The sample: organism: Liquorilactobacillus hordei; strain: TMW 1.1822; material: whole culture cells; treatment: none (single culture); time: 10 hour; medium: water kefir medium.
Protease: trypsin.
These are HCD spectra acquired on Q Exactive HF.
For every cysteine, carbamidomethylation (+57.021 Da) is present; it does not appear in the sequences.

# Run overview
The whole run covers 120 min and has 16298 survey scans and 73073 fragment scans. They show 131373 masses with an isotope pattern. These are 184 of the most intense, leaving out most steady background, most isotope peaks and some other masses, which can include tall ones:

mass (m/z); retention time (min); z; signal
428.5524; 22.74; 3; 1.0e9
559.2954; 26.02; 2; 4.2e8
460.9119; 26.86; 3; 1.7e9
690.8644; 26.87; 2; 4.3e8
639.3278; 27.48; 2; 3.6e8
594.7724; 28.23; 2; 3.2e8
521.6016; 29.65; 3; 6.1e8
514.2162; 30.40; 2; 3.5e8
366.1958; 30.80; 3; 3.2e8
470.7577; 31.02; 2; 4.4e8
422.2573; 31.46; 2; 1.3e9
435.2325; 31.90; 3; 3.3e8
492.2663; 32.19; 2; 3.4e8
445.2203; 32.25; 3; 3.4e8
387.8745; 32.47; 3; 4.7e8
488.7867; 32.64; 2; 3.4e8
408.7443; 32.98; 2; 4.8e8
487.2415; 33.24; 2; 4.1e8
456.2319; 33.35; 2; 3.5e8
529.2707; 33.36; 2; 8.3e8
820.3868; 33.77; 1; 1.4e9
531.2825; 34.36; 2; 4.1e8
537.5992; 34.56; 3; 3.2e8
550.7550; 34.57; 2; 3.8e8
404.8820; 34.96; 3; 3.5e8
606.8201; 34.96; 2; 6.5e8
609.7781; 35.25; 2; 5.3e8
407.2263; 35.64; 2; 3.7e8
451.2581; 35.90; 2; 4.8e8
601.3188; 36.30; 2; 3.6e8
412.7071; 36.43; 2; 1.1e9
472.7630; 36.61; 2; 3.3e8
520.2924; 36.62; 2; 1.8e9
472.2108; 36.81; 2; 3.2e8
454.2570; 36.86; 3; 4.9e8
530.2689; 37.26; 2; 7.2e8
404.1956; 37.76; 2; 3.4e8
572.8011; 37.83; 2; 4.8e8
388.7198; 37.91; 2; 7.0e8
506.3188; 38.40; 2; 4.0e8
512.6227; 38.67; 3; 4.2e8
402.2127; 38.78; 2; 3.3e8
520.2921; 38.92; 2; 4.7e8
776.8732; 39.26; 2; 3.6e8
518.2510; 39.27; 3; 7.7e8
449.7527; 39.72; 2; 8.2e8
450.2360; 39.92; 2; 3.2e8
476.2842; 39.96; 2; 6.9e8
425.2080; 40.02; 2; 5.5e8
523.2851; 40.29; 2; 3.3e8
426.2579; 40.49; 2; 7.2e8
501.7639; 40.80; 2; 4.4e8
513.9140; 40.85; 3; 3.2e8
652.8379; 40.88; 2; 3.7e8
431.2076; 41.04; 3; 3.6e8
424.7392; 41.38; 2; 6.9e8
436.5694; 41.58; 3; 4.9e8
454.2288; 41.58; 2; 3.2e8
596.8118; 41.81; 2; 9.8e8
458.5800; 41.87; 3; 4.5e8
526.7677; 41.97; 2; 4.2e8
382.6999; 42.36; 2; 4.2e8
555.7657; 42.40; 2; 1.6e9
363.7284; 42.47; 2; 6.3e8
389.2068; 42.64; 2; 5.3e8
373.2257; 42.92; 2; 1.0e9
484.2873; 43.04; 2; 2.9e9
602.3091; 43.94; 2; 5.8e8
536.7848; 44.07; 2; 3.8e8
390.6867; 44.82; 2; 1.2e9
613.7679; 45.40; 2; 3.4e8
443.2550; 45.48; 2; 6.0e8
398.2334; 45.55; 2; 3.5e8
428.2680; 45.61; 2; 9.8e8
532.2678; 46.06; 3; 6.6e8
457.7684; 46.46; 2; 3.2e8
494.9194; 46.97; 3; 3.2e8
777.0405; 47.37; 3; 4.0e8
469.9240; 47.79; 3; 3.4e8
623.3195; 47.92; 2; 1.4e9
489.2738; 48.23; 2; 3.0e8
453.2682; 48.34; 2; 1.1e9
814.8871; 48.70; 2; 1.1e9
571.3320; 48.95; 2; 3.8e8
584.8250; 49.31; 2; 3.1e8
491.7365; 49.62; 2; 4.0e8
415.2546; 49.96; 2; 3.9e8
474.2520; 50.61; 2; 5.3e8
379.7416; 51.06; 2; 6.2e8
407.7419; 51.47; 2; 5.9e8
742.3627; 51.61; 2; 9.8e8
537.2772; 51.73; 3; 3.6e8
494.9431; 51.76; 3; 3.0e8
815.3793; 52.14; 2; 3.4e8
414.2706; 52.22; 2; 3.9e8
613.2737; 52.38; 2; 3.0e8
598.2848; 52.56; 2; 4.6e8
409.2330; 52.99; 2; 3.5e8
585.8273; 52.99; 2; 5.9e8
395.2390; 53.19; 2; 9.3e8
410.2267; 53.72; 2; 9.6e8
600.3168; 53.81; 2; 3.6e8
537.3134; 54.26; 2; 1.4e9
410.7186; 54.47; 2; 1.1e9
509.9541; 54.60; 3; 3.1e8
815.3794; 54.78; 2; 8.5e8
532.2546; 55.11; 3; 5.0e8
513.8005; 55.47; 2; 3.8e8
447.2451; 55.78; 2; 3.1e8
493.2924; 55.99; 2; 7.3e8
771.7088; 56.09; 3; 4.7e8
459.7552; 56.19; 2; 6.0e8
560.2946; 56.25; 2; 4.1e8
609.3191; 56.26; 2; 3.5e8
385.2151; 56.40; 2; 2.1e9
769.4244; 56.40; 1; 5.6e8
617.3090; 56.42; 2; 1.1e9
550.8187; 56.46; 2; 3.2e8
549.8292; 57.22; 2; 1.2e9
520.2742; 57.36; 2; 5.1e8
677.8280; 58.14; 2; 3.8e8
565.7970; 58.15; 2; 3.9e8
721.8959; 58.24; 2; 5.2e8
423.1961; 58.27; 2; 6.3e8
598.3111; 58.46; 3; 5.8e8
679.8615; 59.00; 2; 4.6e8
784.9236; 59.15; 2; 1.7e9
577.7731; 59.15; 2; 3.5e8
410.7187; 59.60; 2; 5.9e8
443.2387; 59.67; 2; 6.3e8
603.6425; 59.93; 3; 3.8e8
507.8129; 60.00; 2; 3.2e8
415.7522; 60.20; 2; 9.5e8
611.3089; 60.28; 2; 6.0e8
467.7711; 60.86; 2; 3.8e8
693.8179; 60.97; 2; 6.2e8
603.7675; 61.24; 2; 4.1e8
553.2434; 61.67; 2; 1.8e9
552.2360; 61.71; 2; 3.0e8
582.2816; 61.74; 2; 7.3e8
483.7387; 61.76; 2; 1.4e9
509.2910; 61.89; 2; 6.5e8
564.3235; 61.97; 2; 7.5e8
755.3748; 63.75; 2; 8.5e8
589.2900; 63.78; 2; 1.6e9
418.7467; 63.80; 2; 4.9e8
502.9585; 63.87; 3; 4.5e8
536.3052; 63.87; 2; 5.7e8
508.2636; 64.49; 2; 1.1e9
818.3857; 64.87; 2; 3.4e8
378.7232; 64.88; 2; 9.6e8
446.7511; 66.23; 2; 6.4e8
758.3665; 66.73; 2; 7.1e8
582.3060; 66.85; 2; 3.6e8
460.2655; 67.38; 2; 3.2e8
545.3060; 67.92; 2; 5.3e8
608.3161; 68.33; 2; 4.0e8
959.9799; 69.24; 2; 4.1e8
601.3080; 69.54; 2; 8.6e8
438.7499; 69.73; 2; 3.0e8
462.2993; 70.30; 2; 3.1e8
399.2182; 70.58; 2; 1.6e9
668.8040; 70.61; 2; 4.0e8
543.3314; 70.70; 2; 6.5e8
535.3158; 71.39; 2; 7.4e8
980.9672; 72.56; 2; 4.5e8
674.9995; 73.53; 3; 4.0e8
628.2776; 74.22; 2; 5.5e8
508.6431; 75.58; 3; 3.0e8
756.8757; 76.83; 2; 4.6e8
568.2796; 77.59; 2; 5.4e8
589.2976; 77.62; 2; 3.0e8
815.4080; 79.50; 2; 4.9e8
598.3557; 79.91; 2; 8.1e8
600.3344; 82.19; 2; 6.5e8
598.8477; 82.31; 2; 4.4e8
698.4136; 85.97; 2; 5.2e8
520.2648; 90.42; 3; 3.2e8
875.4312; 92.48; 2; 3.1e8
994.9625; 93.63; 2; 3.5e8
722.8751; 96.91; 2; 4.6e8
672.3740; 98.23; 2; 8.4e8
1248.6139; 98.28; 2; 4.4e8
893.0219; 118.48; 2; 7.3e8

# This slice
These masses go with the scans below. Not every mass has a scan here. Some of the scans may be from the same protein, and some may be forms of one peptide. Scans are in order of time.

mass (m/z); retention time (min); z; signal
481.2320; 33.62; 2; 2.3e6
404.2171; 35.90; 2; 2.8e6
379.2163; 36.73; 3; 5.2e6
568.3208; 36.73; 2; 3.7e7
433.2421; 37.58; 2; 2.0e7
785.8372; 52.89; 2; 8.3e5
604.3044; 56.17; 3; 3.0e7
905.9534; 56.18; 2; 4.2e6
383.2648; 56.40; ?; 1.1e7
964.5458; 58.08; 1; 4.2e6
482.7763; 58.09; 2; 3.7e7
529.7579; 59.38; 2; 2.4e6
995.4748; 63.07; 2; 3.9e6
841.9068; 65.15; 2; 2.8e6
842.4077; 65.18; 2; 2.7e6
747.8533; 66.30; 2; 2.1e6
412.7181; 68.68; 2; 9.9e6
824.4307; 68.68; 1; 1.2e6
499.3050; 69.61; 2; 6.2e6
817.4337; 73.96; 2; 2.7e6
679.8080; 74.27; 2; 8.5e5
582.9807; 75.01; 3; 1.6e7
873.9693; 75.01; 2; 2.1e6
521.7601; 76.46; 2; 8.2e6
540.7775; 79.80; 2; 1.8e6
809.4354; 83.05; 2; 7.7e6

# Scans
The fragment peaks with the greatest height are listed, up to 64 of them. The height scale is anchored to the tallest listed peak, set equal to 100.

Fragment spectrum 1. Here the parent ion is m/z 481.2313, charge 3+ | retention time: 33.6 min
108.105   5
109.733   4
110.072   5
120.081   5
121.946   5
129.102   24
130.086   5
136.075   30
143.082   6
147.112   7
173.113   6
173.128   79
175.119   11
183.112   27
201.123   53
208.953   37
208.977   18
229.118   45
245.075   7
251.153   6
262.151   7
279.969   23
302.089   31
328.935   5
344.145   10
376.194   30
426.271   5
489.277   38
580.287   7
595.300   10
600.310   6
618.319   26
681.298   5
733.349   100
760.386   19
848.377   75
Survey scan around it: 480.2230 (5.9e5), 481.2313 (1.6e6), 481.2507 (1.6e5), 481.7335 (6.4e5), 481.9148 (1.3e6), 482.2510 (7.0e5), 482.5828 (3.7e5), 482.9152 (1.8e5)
Peak assignments: no assignments
Proposed sequence: unknown

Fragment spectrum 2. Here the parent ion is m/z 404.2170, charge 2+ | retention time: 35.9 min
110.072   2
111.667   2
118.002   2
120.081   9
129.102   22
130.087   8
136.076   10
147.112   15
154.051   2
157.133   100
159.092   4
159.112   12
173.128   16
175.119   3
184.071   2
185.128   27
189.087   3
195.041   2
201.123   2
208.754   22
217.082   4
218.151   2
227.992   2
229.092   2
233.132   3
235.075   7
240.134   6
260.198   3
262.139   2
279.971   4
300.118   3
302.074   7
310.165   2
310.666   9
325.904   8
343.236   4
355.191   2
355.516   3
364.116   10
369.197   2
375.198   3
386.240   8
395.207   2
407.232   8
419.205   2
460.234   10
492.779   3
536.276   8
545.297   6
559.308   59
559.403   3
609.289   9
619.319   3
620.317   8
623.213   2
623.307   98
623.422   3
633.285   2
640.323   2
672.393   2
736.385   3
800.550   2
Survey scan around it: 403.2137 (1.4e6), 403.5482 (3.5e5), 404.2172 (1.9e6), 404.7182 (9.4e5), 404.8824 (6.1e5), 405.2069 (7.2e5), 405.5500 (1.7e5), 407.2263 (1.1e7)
Peak assignments: 147.112 y1 | 260.198 y2 | 407.232 y3 | 536.276 y4 | 623.307 y5 | 736.385 y6 | 185.128 b2 | 129.102 y1-H2O | 130.087 y1-NH3 | 343.236 y3-CH4SO | 559.308 y5-CH4SO | 672.393 y6-CH4SO | 157.133 a2 | 395.207 precursor-H2O 2+ | 173.128 int. LS-CO | 189.087 int. SE-CO | 201.123 int. LS | 217.082 int. SE | 364.116 int. SEM[+15.9949]
Proposed sequence: ALSEM[+15.9949]LK
Assignment confidence: 99%
Source protein: dTDP-4-dehydrorhamnose reductase (BSQ49_04025, A0A3Q8C941, Liquorilactobacillus hordei)

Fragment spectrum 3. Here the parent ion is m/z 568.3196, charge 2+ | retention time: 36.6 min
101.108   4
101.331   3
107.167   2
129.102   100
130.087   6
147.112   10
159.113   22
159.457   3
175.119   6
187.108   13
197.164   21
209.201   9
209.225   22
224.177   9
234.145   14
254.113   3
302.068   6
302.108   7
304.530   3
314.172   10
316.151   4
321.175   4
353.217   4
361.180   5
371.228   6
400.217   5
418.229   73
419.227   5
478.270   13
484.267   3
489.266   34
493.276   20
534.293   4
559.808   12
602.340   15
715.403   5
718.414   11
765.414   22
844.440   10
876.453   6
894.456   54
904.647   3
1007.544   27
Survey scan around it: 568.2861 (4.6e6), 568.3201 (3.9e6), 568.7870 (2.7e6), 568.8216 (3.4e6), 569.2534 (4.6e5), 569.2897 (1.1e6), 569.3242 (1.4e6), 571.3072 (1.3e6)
Peak assignments: 147.112 y1 | 234.145 y2 | 321.175 y3 | 418.229 y4 | 489.266 y5 | 765.414 y7 | 894.456 y8 | 1007.544 y9 | 371.228 b3 | 534.293 b4 | 718.414 b6 | 129.102 y1-H2O | 130.087 y1-NH3 | 400.217 y4-H2O | 876.453 y8-H2O | 224.177 b2-H2O | 353.217 b3-H2O | 101.108 a1 | 559.808 precursor-NH3 2+
Proposed sequence: KIEYIAPSSK
Assignment confidence: 99%
Source protein: dTDP-4-dehydrorhamnose reductase (BSQ49_04025, A0A3Q8C941, Liquorilactobacillus hordei)

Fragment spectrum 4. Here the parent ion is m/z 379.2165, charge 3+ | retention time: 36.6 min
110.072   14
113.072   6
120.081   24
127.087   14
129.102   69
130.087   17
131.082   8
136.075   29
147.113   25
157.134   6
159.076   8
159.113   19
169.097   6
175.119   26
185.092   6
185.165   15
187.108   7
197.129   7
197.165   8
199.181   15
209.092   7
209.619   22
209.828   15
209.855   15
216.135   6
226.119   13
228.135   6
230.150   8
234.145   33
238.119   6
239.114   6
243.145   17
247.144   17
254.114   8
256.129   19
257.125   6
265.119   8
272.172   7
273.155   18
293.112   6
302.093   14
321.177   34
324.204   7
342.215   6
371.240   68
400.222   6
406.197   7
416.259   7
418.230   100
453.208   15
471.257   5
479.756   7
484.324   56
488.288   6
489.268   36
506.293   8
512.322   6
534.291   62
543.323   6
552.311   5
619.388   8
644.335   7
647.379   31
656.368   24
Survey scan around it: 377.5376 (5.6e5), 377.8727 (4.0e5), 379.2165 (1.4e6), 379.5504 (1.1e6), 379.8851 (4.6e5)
Same neutral mass as scan 3, at another charge and at about the same time. Recurring here: that scan's b4, y1, y2, y3, y4 and y5.
Peak assignments: 147.113 y1 | 234.145 y2 | 321.177 y3 | 418.230 y4 | 209.619 y4 2+ | 489.268 y5 | 534.291 b4 | 647.379 b5 | 129.102 y1-H2O | 130.087 y1-NH3 | 216.135 y2-H2O | 400.222 y4-H2O | 471.257 y5-H2O | 238.119 int. APS-H2O | 256.129 int. APS | 406.197 int. IEY | 136.075 immonium Y
Proposed sequence: KIEYIAPSSK
Assignment confidence: 99%
Source protein: dTDP-4-dehydrorhamnose reductase (BSQ49_04025, A0A3Q8C941, Liquorilactobacillus hordei)

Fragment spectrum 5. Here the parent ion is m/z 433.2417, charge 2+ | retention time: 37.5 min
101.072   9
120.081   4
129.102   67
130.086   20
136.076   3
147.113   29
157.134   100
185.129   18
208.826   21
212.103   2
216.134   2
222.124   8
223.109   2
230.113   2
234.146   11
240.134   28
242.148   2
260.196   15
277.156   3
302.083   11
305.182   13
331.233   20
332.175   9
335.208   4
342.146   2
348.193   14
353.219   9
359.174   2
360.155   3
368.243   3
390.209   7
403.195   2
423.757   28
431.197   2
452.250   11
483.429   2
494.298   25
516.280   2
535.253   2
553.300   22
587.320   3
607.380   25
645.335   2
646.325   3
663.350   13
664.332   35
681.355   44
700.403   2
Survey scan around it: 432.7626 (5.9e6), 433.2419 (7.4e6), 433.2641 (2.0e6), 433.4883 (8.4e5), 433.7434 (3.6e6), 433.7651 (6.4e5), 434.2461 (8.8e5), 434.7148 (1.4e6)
Peak assignments: 147.113 y1 | 234.146 y2 | 305.182 y3 | 452.250 y4 | 553.300 y5 | 277.156 y5 2+ | 681.355 y6 | 185.129 b2 | 129.102 y1-H2O | 130.086 y1-NH3 | 216.134 y2-H2O | 663.350 y6-H2O | 664.332 y6-NH3 | 332.175 y6-H2O 2+ | 157.134 a2 | 212.103 int. QT-H2O | 230.113 int. QT | 242.148 int. IQ | 101.072 immonium Q | 120.081 immonium F
Proposed sequence: AIQTFASK
Assignment confidence: 99%
Source protein: dTDP-4-dehydrorhamnose reductase (BSQ49_04025, A0A3Q8C941, Liquorilactobacillus hordei)

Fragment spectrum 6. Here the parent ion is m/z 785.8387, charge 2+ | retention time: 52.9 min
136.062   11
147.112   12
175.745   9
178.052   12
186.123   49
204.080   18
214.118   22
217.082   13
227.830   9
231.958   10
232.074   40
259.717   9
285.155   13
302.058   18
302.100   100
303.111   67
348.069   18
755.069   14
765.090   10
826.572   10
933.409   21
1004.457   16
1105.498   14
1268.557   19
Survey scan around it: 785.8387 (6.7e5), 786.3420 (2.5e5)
Peak assignments: 147.112 y1 | 933.409 y9 | 1004.457 y10 | 1105.498 y11 | 1268.557 y12 | 232.074 b2 | 303.111 b3 | 186.123 y2-H2O | 204.080 a2 | 302.100 int. DEG
Proposed sequence: CAAYTAVDAAEDEGK
Assignment confidence: 90%
Source protein: dTDP-4-dehydrorhamnose reductase (BSQ49_04025, A0A3Q8C941, Liquorilactobacillus hordei)

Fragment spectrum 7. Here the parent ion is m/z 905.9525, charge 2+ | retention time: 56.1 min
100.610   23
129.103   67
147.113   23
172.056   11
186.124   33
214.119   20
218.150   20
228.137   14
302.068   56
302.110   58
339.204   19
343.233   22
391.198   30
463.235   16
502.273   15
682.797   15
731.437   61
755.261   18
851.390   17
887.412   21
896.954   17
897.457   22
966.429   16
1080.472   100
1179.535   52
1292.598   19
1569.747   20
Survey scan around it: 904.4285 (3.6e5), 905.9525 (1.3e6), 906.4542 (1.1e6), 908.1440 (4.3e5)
Peak assignments: 147.113 y1 | 218.150 y2 | 463.235 y4 | 851.390 y8 | 966.429 y9 | 1080.472 y10 | 1179.535 y11 | 1292.598 y12 | 1569.747 y14 | 731.437 b6 | 129.103 y1-H2O | 339.204 b3-NH3 | 502.273 b4-NH3 | 896.954 precursor-H2O 2+ | 897.457 precursor-NH3 2+ | 186.124 int. VN-CO | 214.119 int. VN | 228.137 int. LN | 391.198 int. LNY
Proposed sequence: KLNYLVNDEGTTNMAK
Assignment confidence: 99%
Source protein: dTDP-4-dehydrorhamnose reductase (BSQ49_04025, A0A3Q8C941, Liquorilactobacillus hordei)

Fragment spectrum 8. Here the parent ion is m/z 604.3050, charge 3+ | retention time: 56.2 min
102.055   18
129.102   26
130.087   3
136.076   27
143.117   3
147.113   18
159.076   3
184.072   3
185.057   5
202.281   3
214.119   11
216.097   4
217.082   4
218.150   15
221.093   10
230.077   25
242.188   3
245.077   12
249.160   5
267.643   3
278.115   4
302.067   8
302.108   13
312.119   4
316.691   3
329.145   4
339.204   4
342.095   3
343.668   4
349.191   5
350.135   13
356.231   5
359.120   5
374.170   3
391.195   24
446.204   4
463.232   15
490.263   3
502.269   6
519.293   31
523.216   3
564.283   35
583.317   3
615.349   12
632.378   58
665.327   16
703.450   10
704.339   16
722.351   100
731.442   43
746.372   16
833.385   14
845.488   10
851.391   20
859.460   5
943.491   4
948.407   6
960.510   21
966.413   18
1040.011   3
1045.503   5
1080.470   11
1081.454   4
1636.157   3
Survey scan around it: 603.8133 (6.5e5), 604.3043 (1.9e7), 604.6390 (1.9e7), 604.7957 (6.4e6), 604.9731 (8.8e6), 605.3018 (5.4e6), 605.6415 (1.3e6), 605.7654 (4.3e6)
The same neutral mass as scan 7, at another charge and at about the same time. The peaks in common include scan 7's b6, y1, y2, y4, y8, y9 and y10.
Peak assignments: 147.113 y1 | 218.150 y2 | 349.191 y3 | 463.232 y4 | 564.283 y5 | 665.327 y6 | 722.351 y7 | 851.391 y8 | 966.413 y9 | 1080.470 y10 | 242.188 b2 | 356.231 b3 | 519.293 b4 | 632.378 b5 | 316.691 b5 2+ | 731.442 b6 | 845.488 b7 | 960.510 b8 | 129.102 y1-H2O | 130.087 y1-NH3 | 446.204 y4-NH3 | 704.339 y7-H2O | 833.385 y8-H2O | 948.407 y9-H2O | 339.204 b3-NH3 | 502.269 b4-NH3 | 615.349 b5-NH3 | 943.491 b8-NH3 | 703.450 a6 | 159.076 int. GT | 214.119 int. VN | 216.097 int. TN | 217.082 int. DE-CO | 230.077 int. ND | 245.077 int. DE | 278.115 int. NY | 329.145 int. VND | 359.120 int. NDE | 374.170 int. GTTN | 391.195 int. LNY | 490.263 int. NYLV | 102.055 immonium E | 136.076 immonium Y
Proposed sequence: KLNYLVNDEGTTNMAK
Assignment confidence: 99%
Source protein: dTDP-4-dehydrorhamnose reductase (BSQ49_04025, A0A3Q8C941, Liquorilactobacillus hordei)

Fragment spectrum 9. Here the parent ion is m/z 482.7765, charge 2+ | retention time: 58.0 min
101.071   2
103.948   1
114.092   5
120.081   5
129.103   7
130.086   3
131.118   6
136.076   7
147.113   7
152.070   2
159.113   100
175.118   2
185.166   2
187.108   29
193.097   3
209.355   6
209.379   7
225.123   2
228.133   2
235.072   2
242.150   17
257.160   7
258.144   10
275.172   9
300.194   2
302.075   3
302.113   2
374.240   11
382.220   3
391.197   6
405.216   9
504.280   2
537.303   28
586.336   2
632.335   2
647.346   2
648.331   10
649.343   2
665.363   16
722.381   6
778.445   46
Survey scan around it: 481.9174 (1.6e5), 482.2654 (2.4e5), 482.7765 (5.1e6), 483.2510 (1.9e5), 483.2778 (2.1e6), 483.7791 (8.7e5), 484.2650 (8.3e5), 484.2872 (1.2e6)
Peak assignments: 147.113 y1 | 275.172 y2 | 374.240 y3 | 537.303 y4 | 665.363 y5 | 778.445 y6 | 187.108 b2 | 300.194 b3 | 129.103 y1-H2O | 130.086 y1-NH3 | 257.160 y2-H2O | 258.144 y2-NH3 | 648.331 y5-NH3 | 159.113 a2 | 228.133 int. VQ | 242.150 int. LQ | 391.197 int. QYV | 405.216 int. LQY | 504.280 int. VLQY | 101.071 immonium Q | 136.076 immonium Y
Proposed sequence: SVLQYVQK
Assignment confidence: 99%
Source protein: dTDP-4-dehydrorhamnose reductase (BSQ49_04025, A0A3Q8C941, Liquorilactobacillus hordei)

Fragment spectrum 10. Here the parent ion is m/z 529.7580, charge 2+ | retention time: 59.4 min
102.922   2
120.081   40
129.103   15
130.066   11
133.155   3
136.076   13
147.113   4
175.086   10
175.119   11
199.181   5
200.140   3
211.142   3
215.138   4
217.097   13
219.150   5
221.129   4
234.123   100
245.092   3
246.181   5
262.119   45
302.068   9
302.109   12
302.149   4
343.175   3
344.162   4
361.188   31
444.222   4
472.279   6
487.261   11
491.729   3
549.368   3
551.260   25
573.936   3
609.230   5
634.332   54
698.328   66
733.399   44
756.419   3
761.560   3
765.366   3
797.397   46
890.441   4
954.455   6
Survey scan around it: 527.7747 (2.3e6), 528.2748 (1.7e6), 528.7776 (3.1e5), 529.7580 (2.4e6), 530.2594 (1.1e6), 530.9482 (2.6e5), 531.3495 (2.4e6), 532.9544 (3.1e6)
Peak assignments: 175.119 y1 | 551.260 y4 | 698.328 y5 | 797.397 y6 | 262.119 b2 | 361.188 b3 | 487.261 y4-CH4SO | 634.332 y5-CH4SO | 733.399 y6-CH4SO | 245.092 b2-NH3 | 343.175 b3-H2O | 344.162 b3-NH3 | 234.123 a2 | 120.081 immonium F
Proposed sequence: NFVFTM[+15.9949]QR
Assignment confidence: 99%
Source protein: dTDP-4-dehydrorhamnose reductase (BSQ49_04025, A0A3Q8C941, Liquorilactobacillus hordei)

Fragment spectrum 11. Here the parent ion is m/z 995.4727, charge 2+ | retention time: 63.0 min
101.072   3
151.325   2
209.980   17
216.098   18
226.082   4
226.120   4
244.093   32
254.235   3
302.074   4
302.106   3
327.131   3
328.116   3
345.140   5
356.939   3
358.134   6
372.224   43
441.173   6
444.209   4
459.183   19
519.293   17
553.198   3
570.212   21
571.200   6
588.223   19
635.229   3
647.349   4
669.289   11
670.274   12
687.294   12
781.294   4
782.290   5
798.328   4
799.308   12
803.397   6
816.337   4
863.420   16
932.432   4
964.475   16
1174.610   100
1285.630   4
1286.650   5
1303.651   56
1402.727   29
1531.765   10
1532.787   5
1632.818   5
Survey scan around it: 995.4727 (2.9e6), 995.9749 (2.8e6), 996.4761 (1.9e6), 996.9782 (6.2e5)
Peak assignments: 372.224 y3 | 519.293 y4 | 647.349 y5 | 863.420 y7 | 964.475 y8 | 1174.610 y10 | 1303.651 y11 | 1402.727 y12 | 1531.765 y13 | 1632.818 y14 | 244.093 b2 | 358.134 b3 | 459.183 b4 | 588.223 b5 | 687.294 b6 | 816.337 b7 | 226.082 b2-H2O | 441.173 b4-H2O | 570.212 b5-H2O | 571.200 b5-NH3 | 669.289 b6-H2O | 670.274 b6-NH3 | 798.328 b7-H2O | 799.308 b7-NH3 | 216.098 a2 | 226.120 int. PQ | 327.131 int. ENT-H2O | 345.140 int. ENT | 444.209 int. NTEV | 101.072 immonium Q
Proposed sequence: NENTEVEPITSEQFPQK
Assignment confidence: 99%
Source protein: dTDP-4-dehydrorhamnose reductase (BSQ49_04025, A0A3Q8C941, Liquorilactobacillus hordei)

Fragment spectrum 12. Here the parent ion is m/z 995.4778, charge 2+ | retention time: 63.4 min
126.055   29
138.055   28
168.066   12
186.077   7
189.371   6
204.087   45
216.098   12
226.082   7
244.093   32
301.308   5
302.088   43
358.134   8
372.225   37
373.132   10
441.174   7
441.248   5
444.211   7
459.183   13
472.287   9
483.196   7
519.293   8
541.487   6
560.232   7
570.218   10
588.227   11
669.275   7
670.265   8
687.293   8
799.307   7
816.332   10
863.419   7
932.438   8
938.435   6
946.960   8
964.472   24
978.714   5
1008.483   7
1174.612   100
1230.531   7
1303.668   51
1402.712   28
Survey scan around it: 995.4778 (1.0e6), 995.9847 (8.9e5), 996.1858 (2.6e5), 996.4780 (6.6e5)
The same precursor as scan 11 and at about the same time. Shared peaks include that scan's b7, y3, y4, y7, y8, y10, y11 and y12.
Peak assignments: 372.225 y3 | 519.293 y4 | 863.419 y7 | 964.472 y8 | 1174.612 y10 | 1303.668 y11 | 1402.712 y12 | 938.435 y16 2+ | 244.093 b2 | 358.134 b3 | 459.183 b4 | 588.227 b5 | 687.293 b6 | 816.332 b7 | 226.082 b2-H2O | 441.174 b4-H2O | 570.218 b5-H2O | 669.275 b6-H2O | 670.265 b6-NH3 | 799.307 b7-NH3 | 1008.483 b9-H2O | 216.098 a2 | 560.232 a5 | 444.211 int. NTEV
Proposed sequence: NENTEVEPITSEQFPQK
Assignment confidence: 99%
Source protein: dTDP-4-dehydrorhamnose reductase (BSQ49_04025, A0A3Q8C941, Liquorilactobacillus hordei)

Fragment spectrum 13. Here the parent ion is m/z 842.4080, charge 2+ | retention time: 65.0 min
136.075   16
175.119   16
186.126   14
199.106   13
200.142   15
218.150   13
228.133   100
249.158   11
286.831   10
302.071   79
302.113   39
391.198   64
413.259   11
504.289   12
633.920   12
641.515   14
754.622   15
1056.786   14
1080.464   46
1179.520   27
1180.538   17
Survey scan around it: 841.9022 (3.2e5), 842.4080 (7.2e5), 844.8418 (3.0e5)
Peak assignments: 218.150 y2 | 1080.464 y10 | 1179.520 y11 | 228.133 b2 | 391.198 b3 | 504.289 b4 | 200.142 a2 | 136.075 immonium Y
Proposed sequence: LNYLVNDEGTTNMAK at M+1
Assignment confidence: 90%
Source protein: dTDP-4-dehydrorhamnose reductase (BSQ49_04025, A0A3Q8C941, Liquorilactobacillus hordei)

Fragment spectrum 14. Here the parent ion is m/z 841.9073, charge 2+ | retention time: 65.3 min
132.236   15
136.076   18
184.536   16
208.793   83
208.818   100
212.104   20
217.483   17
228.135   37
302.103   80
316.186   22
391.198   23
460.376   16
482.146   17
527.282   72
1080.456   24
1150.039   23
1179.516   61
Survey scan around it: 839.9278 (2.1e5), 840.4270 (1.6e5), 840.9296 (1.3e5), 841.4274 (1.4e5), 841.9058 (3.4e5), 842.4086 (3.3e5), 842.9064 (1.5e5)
Compared with scan 8, the neutral mass is about 128.09 Da lighter. Recurring here: that scan's y10. Moved by the same mass: scan 8's b3 to 228.135 (b2 here), b4 to 391.198 (b3 here).
Peak assignments: 1080.456 y10 | 1179.516 y11 | 228.135 b2 | 391.198 b3 | 136.076 immonium Y
Proposed sequence: LNYLVNDEGTTNMAK
Assignment confidence: 90%
Source protein: dTDP-4-dehydrorhamnose reductase (BSQ49_04025, A0A3Q8C941, Liquorilactobacillus hordei)

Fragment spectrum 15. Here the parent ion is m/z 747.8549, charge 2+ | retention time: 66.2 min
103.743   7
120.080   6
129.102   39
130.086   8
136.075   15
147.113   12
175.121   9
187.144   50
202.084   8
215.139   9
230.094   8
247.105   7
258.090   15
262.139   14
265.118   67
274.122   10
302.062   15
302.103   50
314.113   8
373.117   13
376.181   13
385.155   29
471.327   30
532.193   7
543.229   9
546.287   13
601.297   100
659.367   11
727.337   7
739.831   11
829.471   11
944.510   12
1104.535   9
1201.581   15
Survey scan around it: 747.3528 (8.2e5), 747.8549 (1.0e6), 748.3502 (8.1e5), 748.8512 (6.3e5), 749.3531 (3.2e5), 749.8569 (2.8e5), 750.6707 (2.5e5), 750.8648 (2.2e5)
Peak assignments: no assignments
Proposed sequence: not identified

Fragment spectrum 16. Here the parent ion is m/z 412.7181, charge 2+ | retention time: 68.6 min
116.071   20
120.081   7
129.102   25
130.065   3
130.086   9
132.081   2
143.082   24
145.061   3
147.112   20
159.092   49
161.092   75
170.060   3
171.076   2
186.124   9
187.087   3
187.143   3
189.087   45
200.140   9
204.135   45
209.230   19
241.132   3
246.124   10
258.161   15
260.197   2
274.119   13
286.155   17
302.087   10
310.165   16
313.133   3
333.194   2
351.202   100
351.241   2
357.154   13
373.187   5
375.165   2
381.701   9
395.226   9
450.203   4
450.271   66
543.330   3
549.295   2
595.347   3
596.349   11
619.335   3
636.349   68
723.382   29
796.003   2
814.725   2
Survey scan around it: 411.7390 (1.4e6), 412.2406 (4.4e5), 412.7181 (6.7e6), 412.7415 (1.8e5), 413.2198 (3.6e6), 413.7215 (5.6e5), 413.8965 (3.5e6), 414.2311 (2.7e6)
Peak assignments: 147.112 y1 | 204.135 y2 | 351.202 y3 | 450.271 y4 | 636.349 y5 | 723.382 y6 | 189.087 b2 | 375.165 b3 | 129.102 y1-H2O | 130.086 y1-NH3 | 186.124 y2-H2O | 333.194 y3-H2O | 310.165 y5-NH3 2+ | 171.076 b2-H2O | 357.154 b3-H2O | 161.092 a2 | 246.124 int. SW-CO | 258.161 int. WV-CO | 274.119 int. SW | 286.155 int. WV | 373.187 int. SWV | 120.081 immonium F | 159.092 immonium W
Proposed sequence: TSWVFGK
Assignment confidence: 99%
Source protein: dTDP-4-dehydrorhamnose reductase (BSQ49_04025, A0A3Q8C941, Liquorilactobacillus hordei)

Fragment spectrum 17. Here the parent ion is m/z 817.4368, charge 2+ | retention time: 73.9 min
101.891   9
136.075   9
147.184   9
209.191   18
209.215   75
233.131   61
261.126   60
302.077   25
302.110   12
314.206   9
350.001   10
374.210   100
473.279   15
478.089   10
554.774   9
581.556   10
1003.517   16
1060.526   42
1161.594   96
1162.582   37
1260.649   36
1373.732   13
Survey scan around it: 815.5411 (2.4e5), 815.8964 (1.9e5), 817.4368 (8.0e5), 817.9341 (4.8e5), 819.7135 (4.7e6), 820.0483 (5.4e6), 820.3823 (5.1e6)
Peak assignments: 1003.517 y10 | 1060.526 y11 | 1161.594 y12 | 1260.649 y13 | 1373.732 y14 | 261.126 b2 | 374.210 b3 | 473.279 b4 | 233.131 a2 | 314.206 int. LVT
Proposed sequence: M[+15.9949]ILVTGGSGQLGSELR
Assignment confidence: 90%
Source protein: dTDP-4-dehydrorhamnose reductase (BSQ49_04025, A0A3Q8C941, Liquorilactobacillus hordei)

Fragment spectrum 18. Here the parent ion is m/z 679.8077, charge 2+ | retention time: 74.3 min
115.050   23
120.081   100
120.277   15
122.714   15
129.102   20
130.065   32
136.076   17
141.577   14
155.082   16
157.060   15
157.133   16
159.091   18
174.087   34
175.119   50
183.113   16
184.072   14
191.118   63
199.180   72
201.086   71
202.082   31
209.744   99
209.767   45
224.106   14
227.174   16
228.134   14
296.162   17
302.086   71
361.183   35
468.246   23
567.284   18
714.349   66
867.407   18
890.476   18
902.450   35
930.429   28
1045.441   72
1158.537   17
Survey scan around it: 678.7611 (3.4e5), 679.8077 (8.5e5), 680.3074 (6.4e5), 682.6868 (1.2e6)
Peak assignments: 567.284 y5 | 714.349 y6 | 930.429 y8 | 1045.441 y9 | 1158.537 y10 | 201.086 b2 | 129.102 y1-H2O | 296.162 b3-H2O | 120.081 immonium F
Proposed sequence: EAIDSEFGSFEK
Assignment confidence: 90%
Source protein: Superoxide dismutase (BSQ49_09750, A0A3Q8CTC9, Liquorilactobacillus hordei)

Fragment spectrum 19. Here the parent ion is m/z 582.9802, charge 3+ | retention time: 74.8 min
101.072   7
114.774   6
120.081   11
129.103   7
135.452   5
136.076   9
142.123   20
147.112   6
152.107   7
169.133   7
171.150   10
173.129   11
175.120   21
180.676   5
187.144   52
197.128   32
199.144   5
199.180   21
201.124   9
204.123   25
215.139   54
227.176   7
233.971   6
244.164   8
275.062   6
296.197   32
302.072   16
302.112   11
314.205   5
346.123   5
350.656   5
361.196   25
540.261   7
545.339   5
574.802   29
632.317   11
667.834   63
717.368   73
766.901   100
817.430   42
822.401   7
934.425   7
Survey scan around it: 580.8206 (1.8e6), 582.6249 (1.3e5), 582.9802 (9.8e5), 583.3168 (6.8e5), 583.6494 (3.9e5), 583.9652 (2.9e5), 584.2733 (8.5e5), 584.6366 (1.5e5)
Peak assignments: 175.120 y1 | 574.802 y9 2+ | 632.317 y10 2+ | 667.834 y11 2+ | 717.368 y12 2+ | 766.901 y13 2+ | 817.430 y14 2+ | 215.139 b2 | 314.205 b3 | 197.128 b2-H2O | 296.197 b3-H2O | 187.144 a2 | 171.150 int. VV-CO | 173.129 int. TV-CO | 199.144 int. VV | 201.124 int. TV | 361.196 int. FGR | 101.072 immonium Q | 120.081 immonium F
Proposed sequence: ITVVADQFGRPTWTR
Assignment confidence: 99%
Source protein: dTDP-4-dehydrorhamnose reductase (BSQ49_04025, A0A3Q8C941, Liquorilactobacillus hordei)

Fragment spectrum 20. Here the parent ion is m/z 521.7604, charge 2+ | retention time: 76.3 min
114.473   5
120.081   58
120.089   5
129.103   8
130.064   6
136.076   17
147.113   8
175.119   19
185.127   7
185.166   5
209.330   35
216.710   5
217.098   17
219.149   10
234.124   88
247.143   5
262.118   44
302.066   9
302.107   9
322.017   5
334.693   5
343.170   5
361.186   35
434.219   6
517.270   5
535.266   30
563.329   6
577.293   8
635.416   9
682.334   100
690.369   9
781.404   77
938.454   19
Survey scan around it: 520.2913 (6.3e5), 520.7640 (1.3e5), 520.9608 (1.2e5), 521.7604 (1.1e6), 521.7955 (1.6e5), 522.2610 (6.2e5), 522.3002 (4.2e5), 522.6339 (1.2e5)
Relative to scan 10, this peptide measures about 16.00 Da lighter. The peaks in common include scan 10's b2, b3 and y1. Moved by the same mass: scan 10's y4 to 535.266, y5 to 682.334, y6 to 781.404.
Peak assignments: 175.119 y1 | 434.219 y3 | 535.266 y4 | 682.334 y5 | 781.404 y6 | 262.118 b2 | 361.186 b3 | 234.124 a2 | 219.149 int. FV-CO | 247.143 int. FV | 120.081 immonium F
Proposed sequence: NFVFTMQR
Assignment confidence: 99%
Source protein: dTDP-4-dehydrorhamnose reductase (BSQ49_04025, A0A3Q8C941, Liquorilactobacillus hordei)

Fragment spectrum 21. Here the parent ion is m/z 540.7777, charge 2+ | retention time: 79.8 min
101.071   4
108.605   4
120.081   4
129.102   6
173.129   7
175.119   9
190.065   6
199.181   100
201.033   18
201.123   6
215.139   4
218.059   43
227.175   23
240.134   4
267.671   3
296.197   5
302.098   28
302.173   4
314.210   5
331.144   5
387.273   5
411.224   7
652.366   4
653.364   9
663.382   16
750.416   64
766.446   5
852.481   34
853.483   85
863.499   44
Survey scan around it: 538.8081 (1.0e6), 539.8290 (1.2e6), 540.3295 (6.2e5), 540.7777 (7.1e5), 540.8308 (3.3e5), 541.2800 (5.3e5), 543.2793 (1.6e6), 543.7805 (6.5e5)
Peak assignments: 175.119 y1 | 387.273 y3 | 663.382 y5 | 750.416 y6 | 863.499 y7 | 218.059 b2 | 331.144 b3 | 190.065 a2 | 120.081 immonium F
Proposed sequence: GCLSFEIVR
Assignment confidence: 99%
Source protein: N(4)-(Beta-N-acetylglucosaminyl)-L-asparaginase (BSQ49_09660, A0A3Q8CTC5, Liquorilactobacillus hordei)

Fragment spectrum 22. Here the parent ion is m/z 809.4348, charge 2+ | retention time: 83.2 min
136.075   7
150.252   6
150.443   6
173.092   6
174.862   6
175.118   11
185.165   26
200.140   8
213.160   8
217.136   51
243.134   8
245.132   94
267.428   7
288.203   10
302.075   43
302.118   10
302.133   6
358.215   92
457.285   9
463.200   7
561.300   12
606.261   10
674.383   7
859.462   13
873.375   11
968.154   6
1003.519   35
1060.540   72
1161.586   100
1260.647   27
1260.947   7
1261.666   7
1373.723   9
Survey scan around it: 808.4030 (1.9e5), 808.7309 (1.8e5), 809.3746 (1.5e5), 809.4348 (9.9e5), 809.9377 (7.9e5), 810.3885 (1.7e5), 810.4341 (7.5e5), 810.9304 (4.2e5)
Compared with scan 17, the neutral mass is about 16.00 Da lighter. The peaks in common include scan 17's y10, y11, y12, y13 and y14. Shifted by that mass: that scan's b3 to 358.215, b4 to 457.285.
Peak assignments: 175.118 y1 | 288.203 y2 | 561.300 y5 | 674.383 y6 | 859.462 y8 | 1003.519 y10 | 1060.540 y11 | 1161.586 y12 | 1260.647 y13 | 1373.723 y14 | 245.132 b2 | 358.215 b3 | 457.285 b4 | 217.136 a2 | 185.165 int. LV-CO | 213.160 int. LV | 243.134 int. EL
Proposed sequence: MILVTGGSGQLGSELR
Assignment confidence: 99%
Source protein: dTDP-4-dehydrorhamnose reductase (BSQ49_04025, A0A3Q8C941, Liquorilactobacillus hordei)

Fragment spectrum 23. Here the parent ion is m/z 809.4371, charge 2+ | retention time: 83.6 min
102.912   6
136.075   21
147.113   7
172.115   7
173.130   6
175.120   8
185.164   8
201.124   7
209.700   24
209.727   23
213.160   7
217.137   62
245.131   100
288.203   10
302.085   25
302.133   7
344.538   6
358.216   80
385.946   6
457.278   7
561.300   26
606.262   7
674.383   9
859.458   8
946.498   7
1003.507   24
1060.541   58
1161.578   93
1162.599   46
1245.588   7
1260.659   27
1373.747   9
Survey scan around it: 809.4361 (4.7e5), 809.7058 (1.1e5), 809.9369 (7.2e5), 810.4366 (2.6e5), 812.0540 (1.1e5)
The same precursor as scan 22 and at about the same time. The peaks in common include that scan's y5, y6, y8, y10, y11, y12, y13 and y14.
Peak assignments: 175.120 y1 | 288.203 y2 | 561.300 y5 | 674.383 y6 | 859.458 y8 | 946.498 y9 | 1003.507 y10 | 1060.541 y11 | 1161.578 y12 | 1260.659 y13 | 1373.747 y14 | 245.131 b2 | 358.216 b3 | 457.278 b4 | 217.137 a2 | 173.130 int. VT-CO | 185.164 int. LV-CO | 201.124 int. VT | 213.160 int. LV
Proposed sequence: MILVTGGSGQLGSELR
Assignment confidence: 99%
Source protein: dTDP-4-dehydrorhamnose reductase (BSQ49_04025, A0A3Q8C941, Liquorilactobacillus hordei)

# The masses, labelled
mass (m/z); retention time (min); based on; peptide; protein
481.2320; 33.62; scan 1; unknown; -
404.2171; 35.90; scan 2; ALSEM[+15.9949]LK; dTDP-4-dehydrorhamnose reductase (A0A3Q8C941)
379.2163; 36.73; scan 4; KIEYIAPSSK; dTDP-4-dehydrorhamnose reductase (A0A3Q8C941)
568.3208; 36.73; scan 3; KIEYIAPSSK; dTDP-4-dehydrorhamnose reductase (A0A3Q8C941)
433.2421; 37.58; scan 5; AIQTFASK; dTDP-4-dehydrorhamnose reductase (A0A3Q8C941)
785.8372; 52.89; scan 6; CAAYTAVDAAEDEGK; dTDP-4-dehydrorhamnose reductase (A0A3Q8C941)
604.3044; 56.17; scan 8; KLNYLVNDEGTTNMAK; dTDP-4-dehydrorhamnose reductase (A0A3Q8C941)
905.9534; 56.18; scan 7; KLNYLVNDEGTTNMAK; dTDP-4-dehydrorhamnose reductase (A0A3Q8C941)
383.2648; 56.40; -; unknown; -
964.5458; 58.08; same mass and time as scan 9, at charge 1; SVLQYVQK; dTDP-4-dehydrorhamnose reductase (A0A3Q8C941)
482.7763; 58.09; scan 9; SVLQYVQK; dTDP-4-dehydrorhamnose reductase (A0A3Q8C941)
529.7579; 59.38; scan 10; NFVFTM[+15.9949]QR; dTDP-4-dehydrorhamnose reductase (A0A3Q8C941)
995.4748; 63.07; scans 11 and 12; NENTEVEPITSEQFPQK; dTDP-4-dehydrorhamnose reductase (A0A3Q8C941)
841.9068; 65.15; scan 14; LNYLVNDEGTTNMAK; dTDP-4-dehydrorhamnose reductase (A0A3Q8C941)
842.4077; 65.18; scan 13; LNYLVNDEGTTNMAK at M+1; dTDP-4-dehydrorhamnose reductase (A0A3Q8C941)
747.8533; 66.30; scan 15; unknown; -
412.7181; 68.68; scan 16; TSWVFGK; dTDP-4-dehydrorhamnose reductase (A0A3Q8C941)
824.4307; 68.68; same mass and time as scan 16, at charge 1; TSWVFGK; dTDP-4-dehydrorhamnose reductase (A0A3Q8C941)
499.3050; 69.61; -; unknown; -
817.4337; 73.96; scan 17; M[+15.9949]ILVTGGSGQLGSELR; dTDP-4-dehydrorhamnose reductase (A0A3Q8C941)
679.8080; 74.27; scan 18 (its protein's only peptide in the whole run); EAIDSEFGSFEK; Superoxide dismutase (A0A3Q8CTC9) (rests on one peptide)
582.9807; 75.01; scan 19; ITVVADQFGRPTWTR; dTDP-4-dehydrorhamnose reductase (A0A3Q8C941)
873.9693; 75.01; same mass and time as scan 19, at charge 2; ITVVADQFGRPTWTR; dTDP-4-dehydrorhamnose reductase (A0A3Q8C941)
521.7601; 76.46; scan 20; NFVFTMQR; dTDP-4-dehydrorhamnose reductase (A0A3Q8C941)
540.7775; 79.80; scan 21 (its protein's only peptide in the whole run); GCLSFEIVR; N(4)-(Beta-N-acetylglucosaminyl)-L-asparaginase (A0A3Q8CTC5) (rests on one peptide)
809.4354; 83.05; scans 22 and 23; MILVTGGSGQLGSELR; dTDP-4-dehydrorhamnose reductase (A0A3Q8C941)

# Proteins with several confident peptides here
- Scans 2, 3, 4, 5, 6, 7, 8, 9, 10, 11, 12, 13, 14, 16, 17, 19, 20, 22 and 23: 12 peptides of dTDP-4-dehydrorhamnose reductase (BSQ49_04025, A0A3Q8C941, Liquorilactobacillus hordei). These scans cover residues 1-16, 23-32, 41-48, 57-87, 136-143, 149-155, 159-166, 174-188, 227-243 and 270-276 of its 279 residues.